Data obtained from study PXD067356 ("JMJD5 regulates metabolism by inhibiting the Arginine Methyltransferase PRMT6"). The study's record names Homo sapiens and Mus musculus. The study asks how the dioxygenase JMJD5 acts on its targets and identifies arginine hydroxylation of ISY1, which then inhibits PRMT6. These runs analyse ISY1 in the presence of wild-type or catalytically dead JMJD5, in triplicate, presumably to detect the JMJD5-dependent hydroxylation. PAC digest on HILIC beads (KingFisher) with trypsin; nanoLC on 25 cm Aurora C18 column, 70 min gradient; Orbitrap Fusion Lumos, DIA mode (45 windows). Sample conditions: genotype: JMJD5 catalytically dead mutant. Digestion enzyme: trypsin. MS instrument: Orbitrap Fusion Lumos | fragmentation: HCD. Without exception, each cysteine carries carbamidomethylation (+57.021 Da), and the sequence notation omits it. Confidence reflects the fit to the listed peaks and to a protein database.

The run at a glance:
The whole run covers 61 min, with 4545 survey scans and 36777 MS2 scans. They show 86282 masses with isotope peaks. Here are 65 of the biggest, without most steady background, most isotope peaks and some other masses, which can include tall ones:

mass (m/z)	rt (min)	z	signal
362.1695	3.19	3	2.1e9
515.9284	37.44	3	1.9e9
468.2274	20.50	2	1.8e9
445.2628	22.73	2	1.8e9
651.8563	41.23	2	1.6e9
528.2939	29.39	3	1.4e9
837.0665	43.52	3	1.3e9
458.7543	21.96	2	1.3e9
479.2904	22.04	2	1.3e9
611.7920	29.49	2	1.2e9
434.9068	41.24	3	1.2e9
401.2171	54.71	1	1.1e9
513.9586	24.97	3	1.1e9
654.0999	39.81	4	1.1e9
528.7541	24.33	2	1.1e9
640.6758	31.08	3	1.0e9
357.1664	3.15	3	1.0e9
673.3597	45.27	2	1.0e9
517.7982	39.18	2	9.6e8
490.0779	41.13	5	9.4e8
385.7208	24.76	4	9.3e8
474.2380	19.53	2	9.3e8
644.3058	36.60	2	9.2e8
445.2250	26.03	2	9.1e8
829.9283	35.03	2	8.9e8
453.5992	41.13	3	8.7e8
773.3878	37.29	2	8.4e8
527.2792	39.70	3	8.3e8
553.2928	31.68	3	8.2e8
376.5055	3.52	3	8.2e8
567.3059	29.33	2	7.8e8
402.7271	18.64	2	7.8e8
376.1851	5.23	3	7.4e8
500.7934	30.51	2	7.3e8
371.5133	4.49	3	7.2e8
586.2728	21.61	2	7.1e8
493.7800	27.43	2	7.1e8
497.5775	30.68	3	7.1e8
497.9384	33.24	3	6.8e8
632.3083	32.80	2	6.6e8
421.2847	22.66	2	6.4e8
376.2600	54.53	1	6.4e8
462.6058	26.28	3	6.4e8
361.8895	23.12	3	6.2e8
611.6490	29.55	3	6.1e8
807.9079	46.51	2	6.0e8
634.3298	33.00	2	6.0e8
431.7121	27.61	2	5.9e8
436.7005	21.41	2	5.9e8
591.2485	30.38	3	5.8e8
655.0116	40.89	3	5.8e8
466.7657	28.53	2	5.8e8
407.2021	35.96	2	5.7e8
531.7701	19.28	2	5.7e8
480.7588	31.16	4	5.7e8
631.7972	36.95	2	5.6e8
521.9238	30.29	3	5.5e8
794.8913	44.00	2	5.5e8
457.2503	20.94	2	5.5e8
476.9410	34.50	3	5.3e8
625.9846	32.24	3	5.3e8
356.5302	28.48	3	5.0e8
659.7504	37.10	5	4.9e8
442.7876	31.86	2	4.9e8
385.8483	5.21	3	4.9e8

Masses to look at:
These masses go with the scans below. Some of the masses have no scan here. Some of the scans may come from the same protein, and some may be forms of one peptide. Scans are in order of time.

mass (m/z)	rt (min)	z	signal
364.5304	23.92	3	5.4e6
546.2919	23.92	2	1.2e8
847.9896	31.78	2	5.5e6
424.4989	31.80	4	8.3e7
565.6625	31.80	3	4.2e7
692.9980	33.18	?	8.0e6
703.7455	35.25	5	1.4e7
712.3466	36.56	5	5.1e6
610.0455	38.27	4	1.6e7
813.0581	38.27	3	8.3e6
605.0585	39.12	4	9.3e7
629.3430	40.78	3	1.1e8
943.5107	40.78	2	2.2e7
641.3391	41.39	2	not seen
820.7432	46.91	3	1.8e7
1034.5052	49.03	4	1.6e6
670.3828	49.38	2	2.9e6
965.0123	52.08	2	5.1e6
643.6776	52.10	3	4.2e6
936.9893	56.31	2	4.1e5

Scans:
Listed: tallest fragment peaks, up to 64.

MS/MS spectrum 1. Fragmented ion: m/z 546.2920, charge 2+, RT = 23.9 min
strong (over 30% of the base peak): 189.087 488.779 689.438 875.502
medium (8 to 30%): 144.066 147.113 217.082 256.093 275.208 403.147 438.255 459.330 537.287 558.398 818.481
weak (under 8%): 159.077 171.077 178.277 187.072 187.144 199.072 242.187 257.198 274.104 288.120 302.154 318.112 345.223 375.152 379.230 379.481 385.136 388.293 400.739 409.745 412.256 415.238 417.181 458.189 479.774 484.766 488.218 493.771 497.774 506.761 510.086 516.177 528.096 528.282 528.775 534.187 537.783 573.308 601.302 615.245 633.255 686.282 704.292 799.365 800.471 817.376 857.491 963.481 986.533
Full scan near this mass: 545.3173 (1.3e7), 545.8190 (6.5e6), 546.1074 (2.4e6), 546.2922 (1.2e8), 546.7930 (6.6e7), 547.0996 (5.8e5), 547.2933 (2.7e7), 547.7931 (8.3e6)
Peaks accounted for:
147.113 → y_1
159.077 → internal-TG
187.072 → internal-GE
189.087 → a_2
199.072 → b_2-H2O
217.082 → b_2
242.187 → internal-LK
256.093 → b_3-H2O
257.198 → y_2-H2O
274.104 → b_3
275.208 → y_2
288.120 → internal-TGE
302.154 → internal-MVA
318.112 → internal-GEM
345.223 → y_6^2+
375.152 → a_4
385.136 → b_4-H2O
388.293 → y_3
400.739 → y_7-H2O^2+
403.147 → b_4
409.745 → y_7^2+
415.238 → internal-MVAL
417.181 → internal-GEMV
438.255 → y_8^2+
459.330 → y_4
479.774 → y_9-H2O^2+
488.779 → y_9^2+
516.177 → b_5-H2O
534.187 → b_5
537.287 → p-H2O^2+
537.783 → p-NH3^2+
558.398 → y_5
615.245 → b_6-H2O
633.255 → b_6
686.282 → b_7-H2O
689.438 → y_6
704.292 → b_7
799.365 → b_8-H2O
800.471 → y_7-H2O
817.376 → b_8
818.481 → y_7
857.491 → y_8-H2O
875.502 → y_8
Peptide matches:
1. DTGEMVALKK - very high
Protein: Cyclin-dependent kinase 13 (CDK13, Q14004)

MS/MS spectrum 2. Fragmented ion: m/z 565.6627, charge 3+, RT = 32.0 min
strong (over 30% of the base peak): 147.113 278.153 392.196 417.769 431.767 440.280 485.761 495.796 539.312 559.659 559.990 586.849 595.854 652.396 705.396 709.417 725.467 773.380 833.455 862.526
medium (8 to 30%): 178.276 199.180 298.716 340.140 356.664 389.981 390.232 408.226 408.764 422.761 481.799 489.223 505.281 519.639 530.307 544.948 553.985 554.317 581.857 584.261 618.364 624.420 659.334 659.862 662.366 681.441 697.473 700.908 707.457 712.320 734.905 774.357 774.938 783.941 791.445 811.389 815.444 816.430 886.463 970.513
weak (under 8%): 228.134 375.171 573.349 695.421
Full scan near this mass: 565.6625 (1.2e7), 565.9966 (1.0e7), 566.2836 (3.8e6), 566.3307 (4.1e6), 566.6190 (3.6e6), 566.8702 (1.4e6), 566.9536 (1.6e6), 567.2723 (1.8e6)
Peaks accounted for:
147.113 → y_1
199.180 → a_2
228.134 → internal-IN
278.153 → y_2
375.171 → y_3-NH3
392.196 → y_3
408.226 → y_7-H2O^2+
422.761 → b_7-H2O^2+
431.767 → b_7^2+
485.761 → y_8^2+
495.796 → b_8^2+
505.281 → y_4
530.307 → b_9-H2O^2+
539.312 → b_9^2+
559.659 → p-H2O^3+
559.990 → p-NH3^3+
586.849 → b_10-H2O^2+
595.854 → b_10^2+
618.364 → y_5
624.420 → b_5
652.396 → b_11^2+
697.473 → a_6
700.908 → b_12-NH3^2+
705.396 → y_6
707.457 → b_6-H2O
709.417 → b_12^2+
725.467 → b_6
734.905 → y_12^2+
774.938 → b_13^2+
791.445 → y_13^2+
815.444 → y_7-H2O
816.430 → y_7-NH3
833.455 → y_7
862.526 → b_7
970.513 → y_8
Peptide matches:
1. ILRQLTHQSIINMK - very high
Protein: Cyclin-dependent kinase 13 (CDK13, Q14004)

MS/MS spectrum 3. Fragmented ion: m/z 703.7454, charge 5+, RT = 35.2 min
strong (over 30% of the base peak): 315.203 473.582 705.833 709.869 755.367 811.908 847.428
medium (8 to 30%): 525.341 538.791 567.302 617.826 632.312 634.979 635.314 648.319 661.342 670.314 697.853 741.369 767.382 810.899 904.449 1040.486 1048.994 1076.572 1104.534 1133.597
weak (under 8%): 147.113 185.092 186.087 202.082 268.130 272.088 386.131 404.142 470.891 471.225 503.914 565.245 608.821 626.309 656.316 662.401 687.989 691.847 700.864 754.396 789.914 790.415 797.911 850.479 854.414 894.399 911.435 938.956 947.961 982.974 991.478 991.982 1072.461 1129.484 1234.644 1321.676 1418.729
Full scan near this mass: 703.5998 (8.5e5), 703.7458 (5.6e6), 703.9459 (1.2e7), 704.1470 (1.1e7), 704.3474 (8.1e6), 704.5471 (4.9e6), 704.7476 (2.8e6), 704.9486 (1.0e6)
Peaks accounted for:
147.113 → y_1
185.092 → internal-PS
186.087 → internal-AN
202.082 → internal-NS
315.203 → y_3
404.142 → internal-NSSD
470.891 → b_12^3+
471.225 → b_12^3+ isotope
473.582 → y_14^3+
503.914 → b_13^3+
525.341 → y_5
538.791 → y_10^2+
565.245 → b_9^2+
567.302 → y_11^2+
608.821 → y_12-H2O^2+
617.826 → y_12^2+
632.312 → b_17^3+
661.342 → y_13^2+
662.401 → y_6
670.314 → b_11^2+
700.864 → y_14-H2O^2+
705.833 → b_12^2+
709.869 → y_14^2+
755.367 → b_13^2+
767.382 → y_15^2+
810.899 → y_16^2+
811.908 → b_14^2+
847.428 → b_15^2+
850.479 → y_8
854.414 → y_17^2+
904.449 → b_16^2+
911.435 → y_18^2+
938.956 → b_17-H2O^2+
947.961 → b_17^2+
982.974 → b_18-NH3^2+
991.478 → b_18^2+
991.982 → b_18^2+ isotope
1040.486 → b_19-NH3^2+
1048.994 → b_19^2+
1072.461 → b_8
1076.572 → y_10
1129.484 → b_9
1133.597 → y_11
1234.644 → y_12
1321.676 → y_13
1418.729 → y_14
Peptide matches:
1. DHRFEYSHGPIAVLANSSDPSTGPESTHPLPAK - very high
Protein: Cyclin-dependent kinase 13 (CDK13, Q14004)

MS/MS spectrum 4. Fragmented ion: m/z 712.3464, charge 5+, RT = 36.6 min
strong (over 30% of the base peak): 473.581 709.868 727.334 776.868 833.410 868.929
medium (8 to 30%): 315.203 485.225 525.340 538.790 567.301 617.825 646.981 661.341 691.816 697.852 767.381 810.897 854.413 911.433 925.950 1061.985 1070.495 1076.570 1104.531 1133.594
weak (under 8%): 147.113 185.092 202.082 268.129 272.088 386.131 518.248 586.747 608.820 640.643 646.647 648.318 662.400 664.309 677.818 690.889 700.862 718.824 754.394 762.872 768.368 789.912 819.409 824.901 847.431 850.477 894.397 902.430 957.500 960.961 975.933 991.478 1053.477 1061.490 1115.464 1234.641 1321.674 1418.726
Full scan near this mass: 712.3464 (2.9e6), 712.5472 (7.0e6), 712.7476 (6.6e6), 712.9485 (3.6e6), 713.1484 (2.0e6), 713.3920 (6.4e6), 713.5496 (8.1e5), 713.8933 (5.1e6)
Peaks accounted for: no ion series assigned
Peptide matches: not identified

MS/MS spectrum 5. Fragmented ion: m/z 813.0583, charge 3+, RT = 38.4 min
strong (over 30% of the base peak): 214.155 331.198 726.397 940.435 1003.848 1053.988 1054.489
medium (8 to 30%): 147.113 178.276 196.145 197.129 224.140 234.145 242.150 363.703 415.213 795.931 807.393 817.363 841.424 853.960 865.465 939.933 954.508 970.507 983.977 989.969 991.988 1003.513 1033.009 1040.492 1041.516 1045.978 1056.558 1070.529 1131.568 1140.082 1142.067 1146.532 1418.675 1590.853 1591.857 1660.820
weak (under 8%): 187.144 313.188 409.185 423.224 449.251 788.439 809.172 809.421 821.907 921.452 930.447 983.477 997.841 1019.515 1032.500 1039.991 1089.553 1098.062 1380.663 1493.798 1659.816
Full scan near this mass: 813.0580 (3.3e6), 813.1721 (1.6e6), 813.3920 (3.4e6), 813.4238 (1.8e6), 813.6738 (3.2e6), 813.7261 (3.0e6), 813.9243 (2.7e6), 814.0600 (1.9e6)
Peaks accounted for:
147.113 → y_1
234.145 → y_2
313.188 → y_3-H2O
331.198 → y_3
409.185 → b_7^2+
817.363 → b_7
930.447 → b_8
939.933 → b_15^2+
1040.492 → b_9-H2O
1053.988 → b_17^2+
Peptide matches:
1. RCTAEQALQCEFLRDVEPSK - high
Protein: Cyclin-dependent kinase 13 (CDK13, Q14004)

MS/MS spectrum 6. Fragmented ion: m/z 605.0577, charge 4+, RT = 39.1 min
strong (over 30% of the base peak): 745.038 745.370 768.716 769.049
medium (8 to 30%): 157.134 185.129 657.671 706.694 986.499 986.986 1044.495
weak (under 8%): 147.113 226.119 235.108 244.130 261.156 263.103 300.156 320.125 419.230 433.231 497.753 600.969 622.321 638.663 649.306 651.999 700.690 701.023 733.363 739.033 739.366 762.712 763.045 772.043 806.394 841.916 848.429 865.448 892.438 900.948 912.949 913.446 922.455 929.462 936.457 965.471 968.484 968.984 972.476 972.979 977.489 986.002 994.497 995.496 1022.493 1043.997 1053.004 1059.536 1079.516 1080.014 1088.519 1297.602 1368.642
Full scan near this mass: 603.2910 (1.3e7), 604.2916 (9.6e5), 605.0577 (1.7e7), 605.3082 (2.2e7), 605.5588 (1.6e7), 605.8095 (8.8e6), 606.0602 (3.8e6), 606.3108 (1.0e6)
Peaks accounted for:
147.113 → y_1
157.134 → a_2
185.129 → b_2
235.108 → internal-DF-CO
244.130 → y_2-NH3
261.156 → y_2
263.103 → internal-DF
300.156 → b_3
320.125 → internal-DFG
433.231 → y_7^2+
497.753 → y_8^2+
600.969 → y_15^3+
622.321 → y_5
638.663 → y_16^3+
649.306 → y_11^2+
657.671 → y_17^3+
706.694 → y_18^3+
745.038 → y_19^3+
745.370 → y_19^3+ isotope
768.716 → y_20^3+
769.049 → y_20^3+ isotope
848.429 → y_7-NH3
865.448 → y_7
892.438 → y_15-NH3^2+
900.948 → y_15^2+
977.489 → y_17-NH3^2+
986.002 → y_17^2+
986.499 → y_17^2+ isotope
994.497 → y_8
1059.536 → y_18^2+
1297.602 → y_11
Peptide matches:
1. LADFGLARLYSSEESRPYTNK - very high
Protein: Cyclin-dependent kinase 13 (CDK13, Q14004)

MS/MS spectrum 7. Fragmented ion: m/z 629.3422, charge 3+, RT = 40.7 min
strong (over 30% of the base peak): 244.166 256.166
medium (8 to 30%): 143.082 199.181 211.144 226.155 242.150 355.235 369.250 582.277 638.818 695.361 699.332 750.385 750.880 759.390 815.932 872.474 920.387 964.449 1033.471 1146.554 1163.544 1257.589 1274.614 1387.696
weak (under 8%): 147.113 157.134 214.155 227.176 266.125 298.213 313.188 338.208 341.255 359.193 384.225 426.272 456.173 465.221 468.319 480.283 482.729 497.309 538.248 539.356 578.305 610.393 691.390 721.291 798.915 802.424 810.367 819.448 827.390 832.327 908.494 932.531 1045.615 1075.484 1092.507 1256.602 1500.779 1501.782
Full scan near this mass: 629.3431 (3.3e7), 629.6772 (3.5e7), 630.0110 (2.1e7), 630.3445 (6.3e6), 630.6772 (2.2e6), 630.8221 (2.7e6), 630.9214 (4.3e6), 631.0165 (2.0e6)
Peaks accounted for:
143.082 → b_2
147.113 → y_1
199.181 → internal-LL-CO
214.155 → internal-LQ-CO
226.155 → y_2-H2O
227.176 → internal-LL
242.150 → internal-LQ
244.166 → y_2
256.166 → b_3
266.125 → internal-QH
298.213 → internal-ALL
313.188 → internal-LAQ
341.255 → a_4
355.235 → internal-LLQ
359.193 → y_3
369.250 → b_4
426.272 → internal-ALLQ
456.173 → internal-PQDD
465.221 → internal-AQHQ
468.319 → internal-LLQL
480.283 → b_5-NH3
482.729 → y_8^2+
497.309 → b_5
538.248 → y_9-NH3^2+
582.277 → y_10^2+
610.393 → b_6
638.818 → y_11^2+
695.361 → y_12^2+
699.332 → y_6
750.385 → y_13-H2O^2+
750.880 → y_13-NH3^2+
759.390 → y_13^2+
810.367 → y_7-NH3
815.932 → y_14^2+
827.390 → y_7
872.474 → y_15^2+
964.449 → y_8
1075.484 → y_9-NH3
1092.507 → y_9
1163.544 → y_10
Peptide matches:
1. AALLQLLAQHQPQDDPK - very high
Protein: Cyclin-dependent kinase 13 (CDK13, Q14004)

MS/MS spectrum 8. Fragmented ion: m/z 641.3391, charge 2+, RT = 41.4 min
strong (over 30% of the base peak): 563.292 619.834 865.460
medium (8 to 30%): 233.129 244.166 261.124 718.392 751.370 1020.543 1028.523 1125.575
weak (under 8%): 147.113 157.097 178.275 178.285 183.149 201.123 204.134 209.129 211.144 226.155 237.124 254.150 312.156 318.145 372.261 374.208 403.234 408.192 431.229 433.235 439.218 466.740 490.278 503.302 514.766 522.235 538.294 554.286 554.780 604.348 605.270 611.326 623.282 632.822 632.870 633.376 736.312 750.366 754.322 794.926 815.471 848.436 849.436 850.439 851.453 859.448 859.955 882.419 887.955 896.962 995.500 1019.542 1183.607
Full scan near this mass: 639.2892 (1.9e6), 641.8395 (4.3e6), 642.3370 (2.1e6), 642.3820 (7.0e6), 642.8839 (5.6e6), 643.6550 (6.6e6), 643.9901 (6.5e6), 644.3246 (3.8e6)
Peaks accounted for:
147.113 → y_1
157.097 → b_1
226.155 → a_2
233.129 → internal-PY-CO
244.166 → y_2
254.150 → b_2
261.124 → internal-PY
372.261 → y_3
408.192 → internal-PYF
433.235 → y_7^2+
503.302 → y_4
514.766 → y_8^2+
522.235 → internal-PYFN
554.286 → y_9-H2O^2+
554.780 → y_9-NH3^2+
563.292 → y_9^2+
604.348 → y_5
623.282 → internal-PYFNT
632.822 → p-NH3^2+
718.392 → y_6
754.322 → internal-PYFNTM
848.436 → y_7-NH3
849.436 → y_7-NH3 isotope
865.460 → y_7
1028.523 → y_8
1125.575 → y_9
Peptide matches:
1. [+43.0058]-LPYFNTMKPK - high
Protein: Cyclin-dependent kinase 13 (CDK13, Q14004) (or a close relative)

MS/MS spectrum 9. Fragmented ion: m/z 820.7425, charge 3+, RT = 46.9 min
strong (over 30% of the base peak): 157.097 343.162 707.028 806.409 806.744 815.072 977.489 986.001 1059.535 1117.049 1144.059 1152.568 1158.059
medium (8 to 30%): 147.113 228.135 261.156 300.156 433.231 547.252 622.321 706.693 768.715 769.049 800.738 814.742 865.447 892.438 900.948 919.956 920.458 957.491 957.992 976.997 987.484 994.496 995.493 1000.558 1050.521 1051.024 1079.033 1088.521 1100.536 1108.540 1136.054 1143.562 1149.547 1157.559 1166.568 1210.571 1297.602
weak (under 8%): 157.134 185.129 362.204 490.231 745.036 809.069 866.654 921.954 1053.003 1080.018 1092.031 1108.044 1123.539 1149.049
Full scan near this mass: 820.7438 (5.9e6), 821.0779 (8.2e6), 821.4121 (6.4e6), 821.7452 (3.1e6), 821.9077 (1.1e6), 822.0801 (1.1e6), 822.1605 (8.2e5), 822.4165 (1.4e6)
Compared with scan 6, this peptide measures about 43.00 Da heavier. Recurring here: scan 6's y_8, y_11, y_15^2+, y_17^2+, y_18^2+, y_18^3+, y_19^3+ and y_20^3+. Shifted by that mass: scan 6's b_2 to 228.135, b_3 to 343.162.
Peaks accounted for:
147.113 → y_1
157.097 → b_1
157.134 → internal-LA-CO
185.129 → internal-LA
228.135 → b_2
261.156 → y_2
343.162 → b_3
362.204 → y_3
433.231 → y_7^2+
490.231 → b_4
547.252 → b_5
622.321 → y_5
706.693 → y_18^3+
707.028 → y_18^3+ isotope
745.036 → y_19^3+
768.715 → y_20^3+
769.049 → y_20^3+ isotope
814.742 → p-H2O^3+
815.072 → p-NH3^3+
865.447 → y_7
892.438 → y_15-NH3^2+
900.948 → y_15^2+
919.956 → b_16^2+
920.458 → b_16^2+ isotope
957.491 → y_16^2+
957.992 → y_16^2+ isotope
976.997 → y_17-H2O^2+
977.489 → y_17-NH3^2+
986.001 → y_17^2+
994.496 → y_8
995.493 → y_8 isotope
1000.558 → b_9
1050.521 → y_18-H2O^2+
1051.024 → y_18-NH3^2+
1059.535 → y_18^2+
1092.031 → b_19-NH3^2+
1100.536 → b_19^2+
1108.044 → y_19-H2O^2+
1108.540 → y_19-NH3^2+
1117.049 → y_19^2+
1123.539 → y_9
1143.562 → y_20-H2O^2+
1144.059 → y_20-NH3^2+
1149.049 → b_20-NH3^2+
1149.547 → b_20-NH3^2+ isotope
1152.568 → y_20^2+
1157.559 → b_20^2+
1158.059 → b_20^2+ isotope
1210.571 → y_10
1297.602 → y_11
Peptide matches:
1. [+43.0058]-LADFGLARLYSSEESRPYTNK - high
Protein: Cyclin-dependent kinase 13 (CDK13, Q14004)

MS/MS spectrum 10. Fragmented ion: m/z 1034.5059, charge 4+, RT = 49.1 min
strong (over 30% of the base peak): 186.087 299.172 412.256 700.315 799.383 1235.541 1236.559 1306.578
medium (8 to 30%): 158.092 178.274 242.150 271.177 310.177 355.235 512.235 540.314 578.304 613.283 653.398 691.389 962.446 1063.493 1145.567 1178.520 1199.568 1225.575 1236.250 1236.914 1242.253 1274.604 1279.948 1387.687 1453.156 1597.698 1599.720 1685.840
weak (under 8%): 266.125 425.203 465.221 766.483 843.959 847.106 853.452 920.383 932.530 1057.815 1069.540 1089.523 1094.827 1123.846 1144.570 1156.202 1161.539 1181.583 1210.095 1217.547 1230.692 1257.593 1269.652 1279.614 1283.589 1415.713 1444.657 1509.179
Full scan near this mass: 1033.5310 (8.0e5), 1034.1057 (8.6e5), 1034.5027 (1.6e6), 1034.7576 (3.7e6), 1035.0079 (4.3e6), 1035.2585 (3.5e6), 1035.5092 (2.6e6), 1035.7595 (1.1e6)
Peaks accounted for:
158.092 → a_2
186.087 → b_2
242.150 → internal-LQ
266.125 → internal-QH
271.177 → a_3
299.172 → b_3
310.177 → y_2
355.235 → internal-LLQ
412.256 → b_4
425.203 → y_3
465.221 → internal-AQHQ
512.235 → y_4
540.314 → b_5
613.283 → y_5
653.398 → b_6
700.315 → y_6
766.483 → b_7
799.383 → y_7
962.446 → y_8
1063.493 → y_9
1123.846 → y_30^3+
1161.539 → y_31^3+
1178.520 → y_10
1225.575 → y_22^2+
1230.692 → b_11
1235.541 → y_11
1269.652 → b_23^2+
1279.614 → y_34^3+
1279.948 → y_34^3+ isotope
1306.578 → y_12
1444.657 → y_26-NH3^2+
1453.156 → y_26^2+
1597.698 → y_14
Peptide matches:
1. [+43.0058]-AALLQLLAQHQPQDDPKREGGIDYQAGDTYVSTSDYK - high
Protein: Cyclin-dependent kinase 13 (CDK13, Q14004)

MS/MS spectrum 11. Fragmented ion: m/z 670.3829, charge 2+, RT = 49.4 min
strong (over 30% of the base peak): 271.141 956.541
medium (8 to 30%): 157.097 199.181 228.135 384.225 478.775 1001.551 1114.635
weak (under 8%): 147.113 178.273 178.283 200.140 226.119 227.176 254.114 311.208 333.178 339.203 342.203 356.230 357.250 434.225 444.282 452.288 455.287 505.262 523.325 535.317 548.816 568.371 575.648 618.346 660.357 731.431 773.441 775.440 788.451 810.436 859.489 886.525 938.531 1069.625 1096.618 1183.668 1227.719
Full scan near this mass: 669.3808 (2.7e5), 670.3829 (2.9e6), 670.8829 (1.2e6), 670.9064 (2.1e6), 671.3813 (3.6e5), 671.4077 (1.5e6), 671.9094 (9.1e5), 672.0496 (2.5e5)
Peaks accounted for:
147.113 → y_1
157.097 → b_1
199.181 → internal-IL-CO
200.140 → internal-NL-CO
226.119 → internal-PAG
227.176 → internal-IL
228.135 → internal-NL
254.114 → b_2-NH3
271.141 → b_2
333.178 → y_3
339.203 → internal-LPAG
356.230 → a_3
384.225 → b_3
434.225 → y_4
452.288 → internal-PAGIL
478.775 → y_10^2+
505.262 → y_5
523.325 → internal-PAGILA
535.317 → y_11^2+
618.346 → y_6
731.431 → y_7
788.451 → y_8
859.489 → y_9
938.531 → y_10-H2O
956.541 → y_10
1069.625 → y_11
1183.668 → y_12
Peptide matches:
1. [+43.0058]-INLPAGILATGEK - moderate
Protein: Cyclin-dependent kinase 13 (CDK13, Q14004), if the peptide is right

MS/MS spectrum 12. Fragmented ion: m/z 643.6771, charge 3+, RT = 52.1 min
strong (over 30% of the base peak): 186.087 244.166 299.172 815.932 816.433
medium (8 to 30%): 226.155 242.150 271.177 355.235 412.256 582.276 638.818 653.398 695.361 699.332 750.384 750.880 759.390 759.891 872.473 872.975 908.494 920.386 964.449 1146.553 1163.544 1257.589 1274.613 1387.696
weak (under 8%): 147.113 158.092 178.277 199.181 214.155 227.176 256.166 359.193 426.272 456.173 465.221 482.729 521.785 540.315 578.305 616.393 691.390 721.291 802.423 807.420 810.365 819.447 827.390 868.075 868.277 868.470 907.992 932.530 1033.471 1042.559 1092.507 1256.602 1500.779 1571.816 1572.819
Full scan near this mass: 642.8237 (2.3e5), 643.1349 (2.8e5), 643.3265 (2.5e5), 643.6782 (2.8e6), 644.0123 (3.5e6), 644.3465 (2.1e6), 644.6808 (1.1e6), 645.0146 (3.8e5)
Relative to scan 7, the neutral mass is about 43.00 Da heavier. Recurring here: scan 7's y_9, y_10, y_10^2+, y_11^2+, y_12^2+, y_13^2+, y_14^2+ and y_15^2+. Shifted by that mass: scan 7's b_2 to 186.087, b_3 to 299.172, b_4 to 412.256, b_5 to 540.315, b_6 to 653.398.
Peaks accounted for:
147.113 → y_1
158.092 → a_2
186.087 → b_2
199.181 → internal-LL-CO
214.155 → internal-LQ-CO
226.155 → y_2-H2O
227.176 → internal-LL
242.150 → internal-LQ
244.166 → y_2
271.177 → a_3
299.172 → b_3
355.235 → internal-LLQ
359.193 → y_3
412.256 → b_4
426.272 → internal-ALLQ
456.173 → internal-PQDD
465.221 → internal-AQHQ
482.729 → y_8^2+
540.315 → b_5
582.276 → y_10^2+
638.818 → y_11^2+
653.398 → b_6
695.361 → y_12^2+
699.332 → y_6
750.384 → y_13-H2O^2+
750.880 → y_13-NH3^2+
759.390 → y_13^2+
759.891 → y_13^2+ isotope
807.420 → y_14-NH3^2+
810.365 → y_7-NH3
815.932 → y_14^2+
816.433 → y_14^2+ isotope
827.390 → y_7
872.473 → y_15^2+
872.975 → y_15^2+ isotope
907.992 → y_16^2+
908.494 → y_16^2+ isotope
964.449 → y_8
1092.507 → y_9
1163.544 → y_10
Peptide matches:
1. [+43.0058]-AALLQLLAQHQPQDDPK - high
Protein: Cyclin-dependent kinase 13 (CDK13, Q14004)

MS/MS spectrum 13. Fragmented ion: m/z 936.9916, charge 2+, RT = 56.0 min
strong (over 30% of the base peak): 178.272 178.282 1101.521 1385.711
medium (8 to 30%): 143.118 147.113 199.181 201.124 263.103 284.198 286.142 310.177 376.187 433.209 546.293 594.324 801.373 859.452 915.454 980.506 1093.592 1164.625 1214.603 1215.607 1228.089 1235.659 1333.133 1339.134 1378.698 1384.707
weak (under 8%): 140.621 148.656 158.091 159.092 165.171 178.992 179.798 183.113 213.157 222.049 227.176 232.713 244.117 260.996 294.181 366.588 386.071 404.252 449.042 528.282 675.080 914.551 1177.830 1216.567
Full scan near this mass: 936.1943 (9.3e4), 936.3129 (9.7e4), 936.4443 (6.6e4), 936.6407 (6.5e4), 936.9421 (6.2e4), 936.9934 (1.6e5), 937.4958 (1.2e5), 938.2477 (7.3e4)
Peaks accounted for:
147.113 → y_1
263.103 → b_2
284.198 → internal-IIG
310.177 → y_2
376.187 → b_3
528.282 → b_5-H2O
546.293 → b_5
594.324 → y_5
915.454 → y_8
1101.521 → y_10
1214.603 → y_11
1215.607 → y_11 isotope
1384.707 → y_13
1385.711 → y_13 isotope
Peptide matches:
1. FDIIGIIGEGTYGQVYK - very high
Protein: Cyclin-dependent kinase 13 (CDK13, Q14004) (or a close relative)

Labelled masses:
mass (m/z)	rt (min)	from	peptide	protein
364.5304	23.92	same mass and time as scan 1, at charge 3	DTGEMVALKK	CDK13
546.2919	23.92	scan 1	DTGEMVALKK	CDK13
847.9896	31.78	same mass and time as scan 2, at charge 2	ILRQLTHQSIINMK	CDK13
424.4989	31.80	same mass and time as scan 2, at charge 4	ILRQLTHQSIINMK	CDK13
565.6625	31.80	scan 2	ILRQLTHQSIINMK	CDK13
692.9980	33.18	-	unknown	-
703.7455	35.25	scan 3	DHRFEYSHGPIAVLANSSDPSTGPESTHPLPAK	CDK13
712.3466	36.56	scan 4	unknown	-
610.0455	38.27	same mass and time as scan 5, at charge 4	RCTAEQALQCEFLRDVEPSK	CDK13
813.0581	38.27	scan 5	RCTAEQALQCEFLRDVEPSK	CDK13
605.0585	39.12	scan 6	LADFGLARLYSSEESRPYTNK	CDK13
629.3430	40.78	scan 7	AALLQLLAQHQPQDDPK	CDK13
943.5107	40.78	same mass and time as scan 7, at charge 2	AALLQLLAQHQPQDDPK	CDK13
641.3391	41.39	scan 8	[+43.0058]-LPYFNTMKPK	CDK13 (or a close relative)
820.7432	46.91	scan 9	[+43.0058]-LADFGLARLYSSEESRPYTNK	CDK13
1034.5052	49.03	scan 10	[+43.0058]-AALLQLLAQHQPQDDPKREGGIDYQAGDTYVSTSDYK	CDK13
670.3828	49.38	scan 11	[+43.0058]-INLPAGILATGEK (uncertain)	CDK13, if the peptide is right
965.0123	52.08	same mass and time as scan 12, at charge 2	[+43.0058]-AALLQLLAQHQPQDDPK	CDK13
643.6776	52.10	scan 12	[+43.0058]-AALLQLLAQHQPQDDPK	CDK13
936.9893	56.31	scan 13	FDIIGIIGEGTYGQVYK	CDK13 (or a close relative)

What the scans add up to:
- Scans 1, 2, 3, 5, 6, 7, 8, 9, 10, 12 and 13: 9 peptides of Cyclin-dependent kinase 13 (CDK13, Q14004). These scans cover residues 705-721, 726-735, 755-768, 853-873, 944-953, 986-1005, 1300-1336 and 1424-1456 of its 1512 residues. 2 of the peptides could also come from a close relative. Scan 11 may belong here too.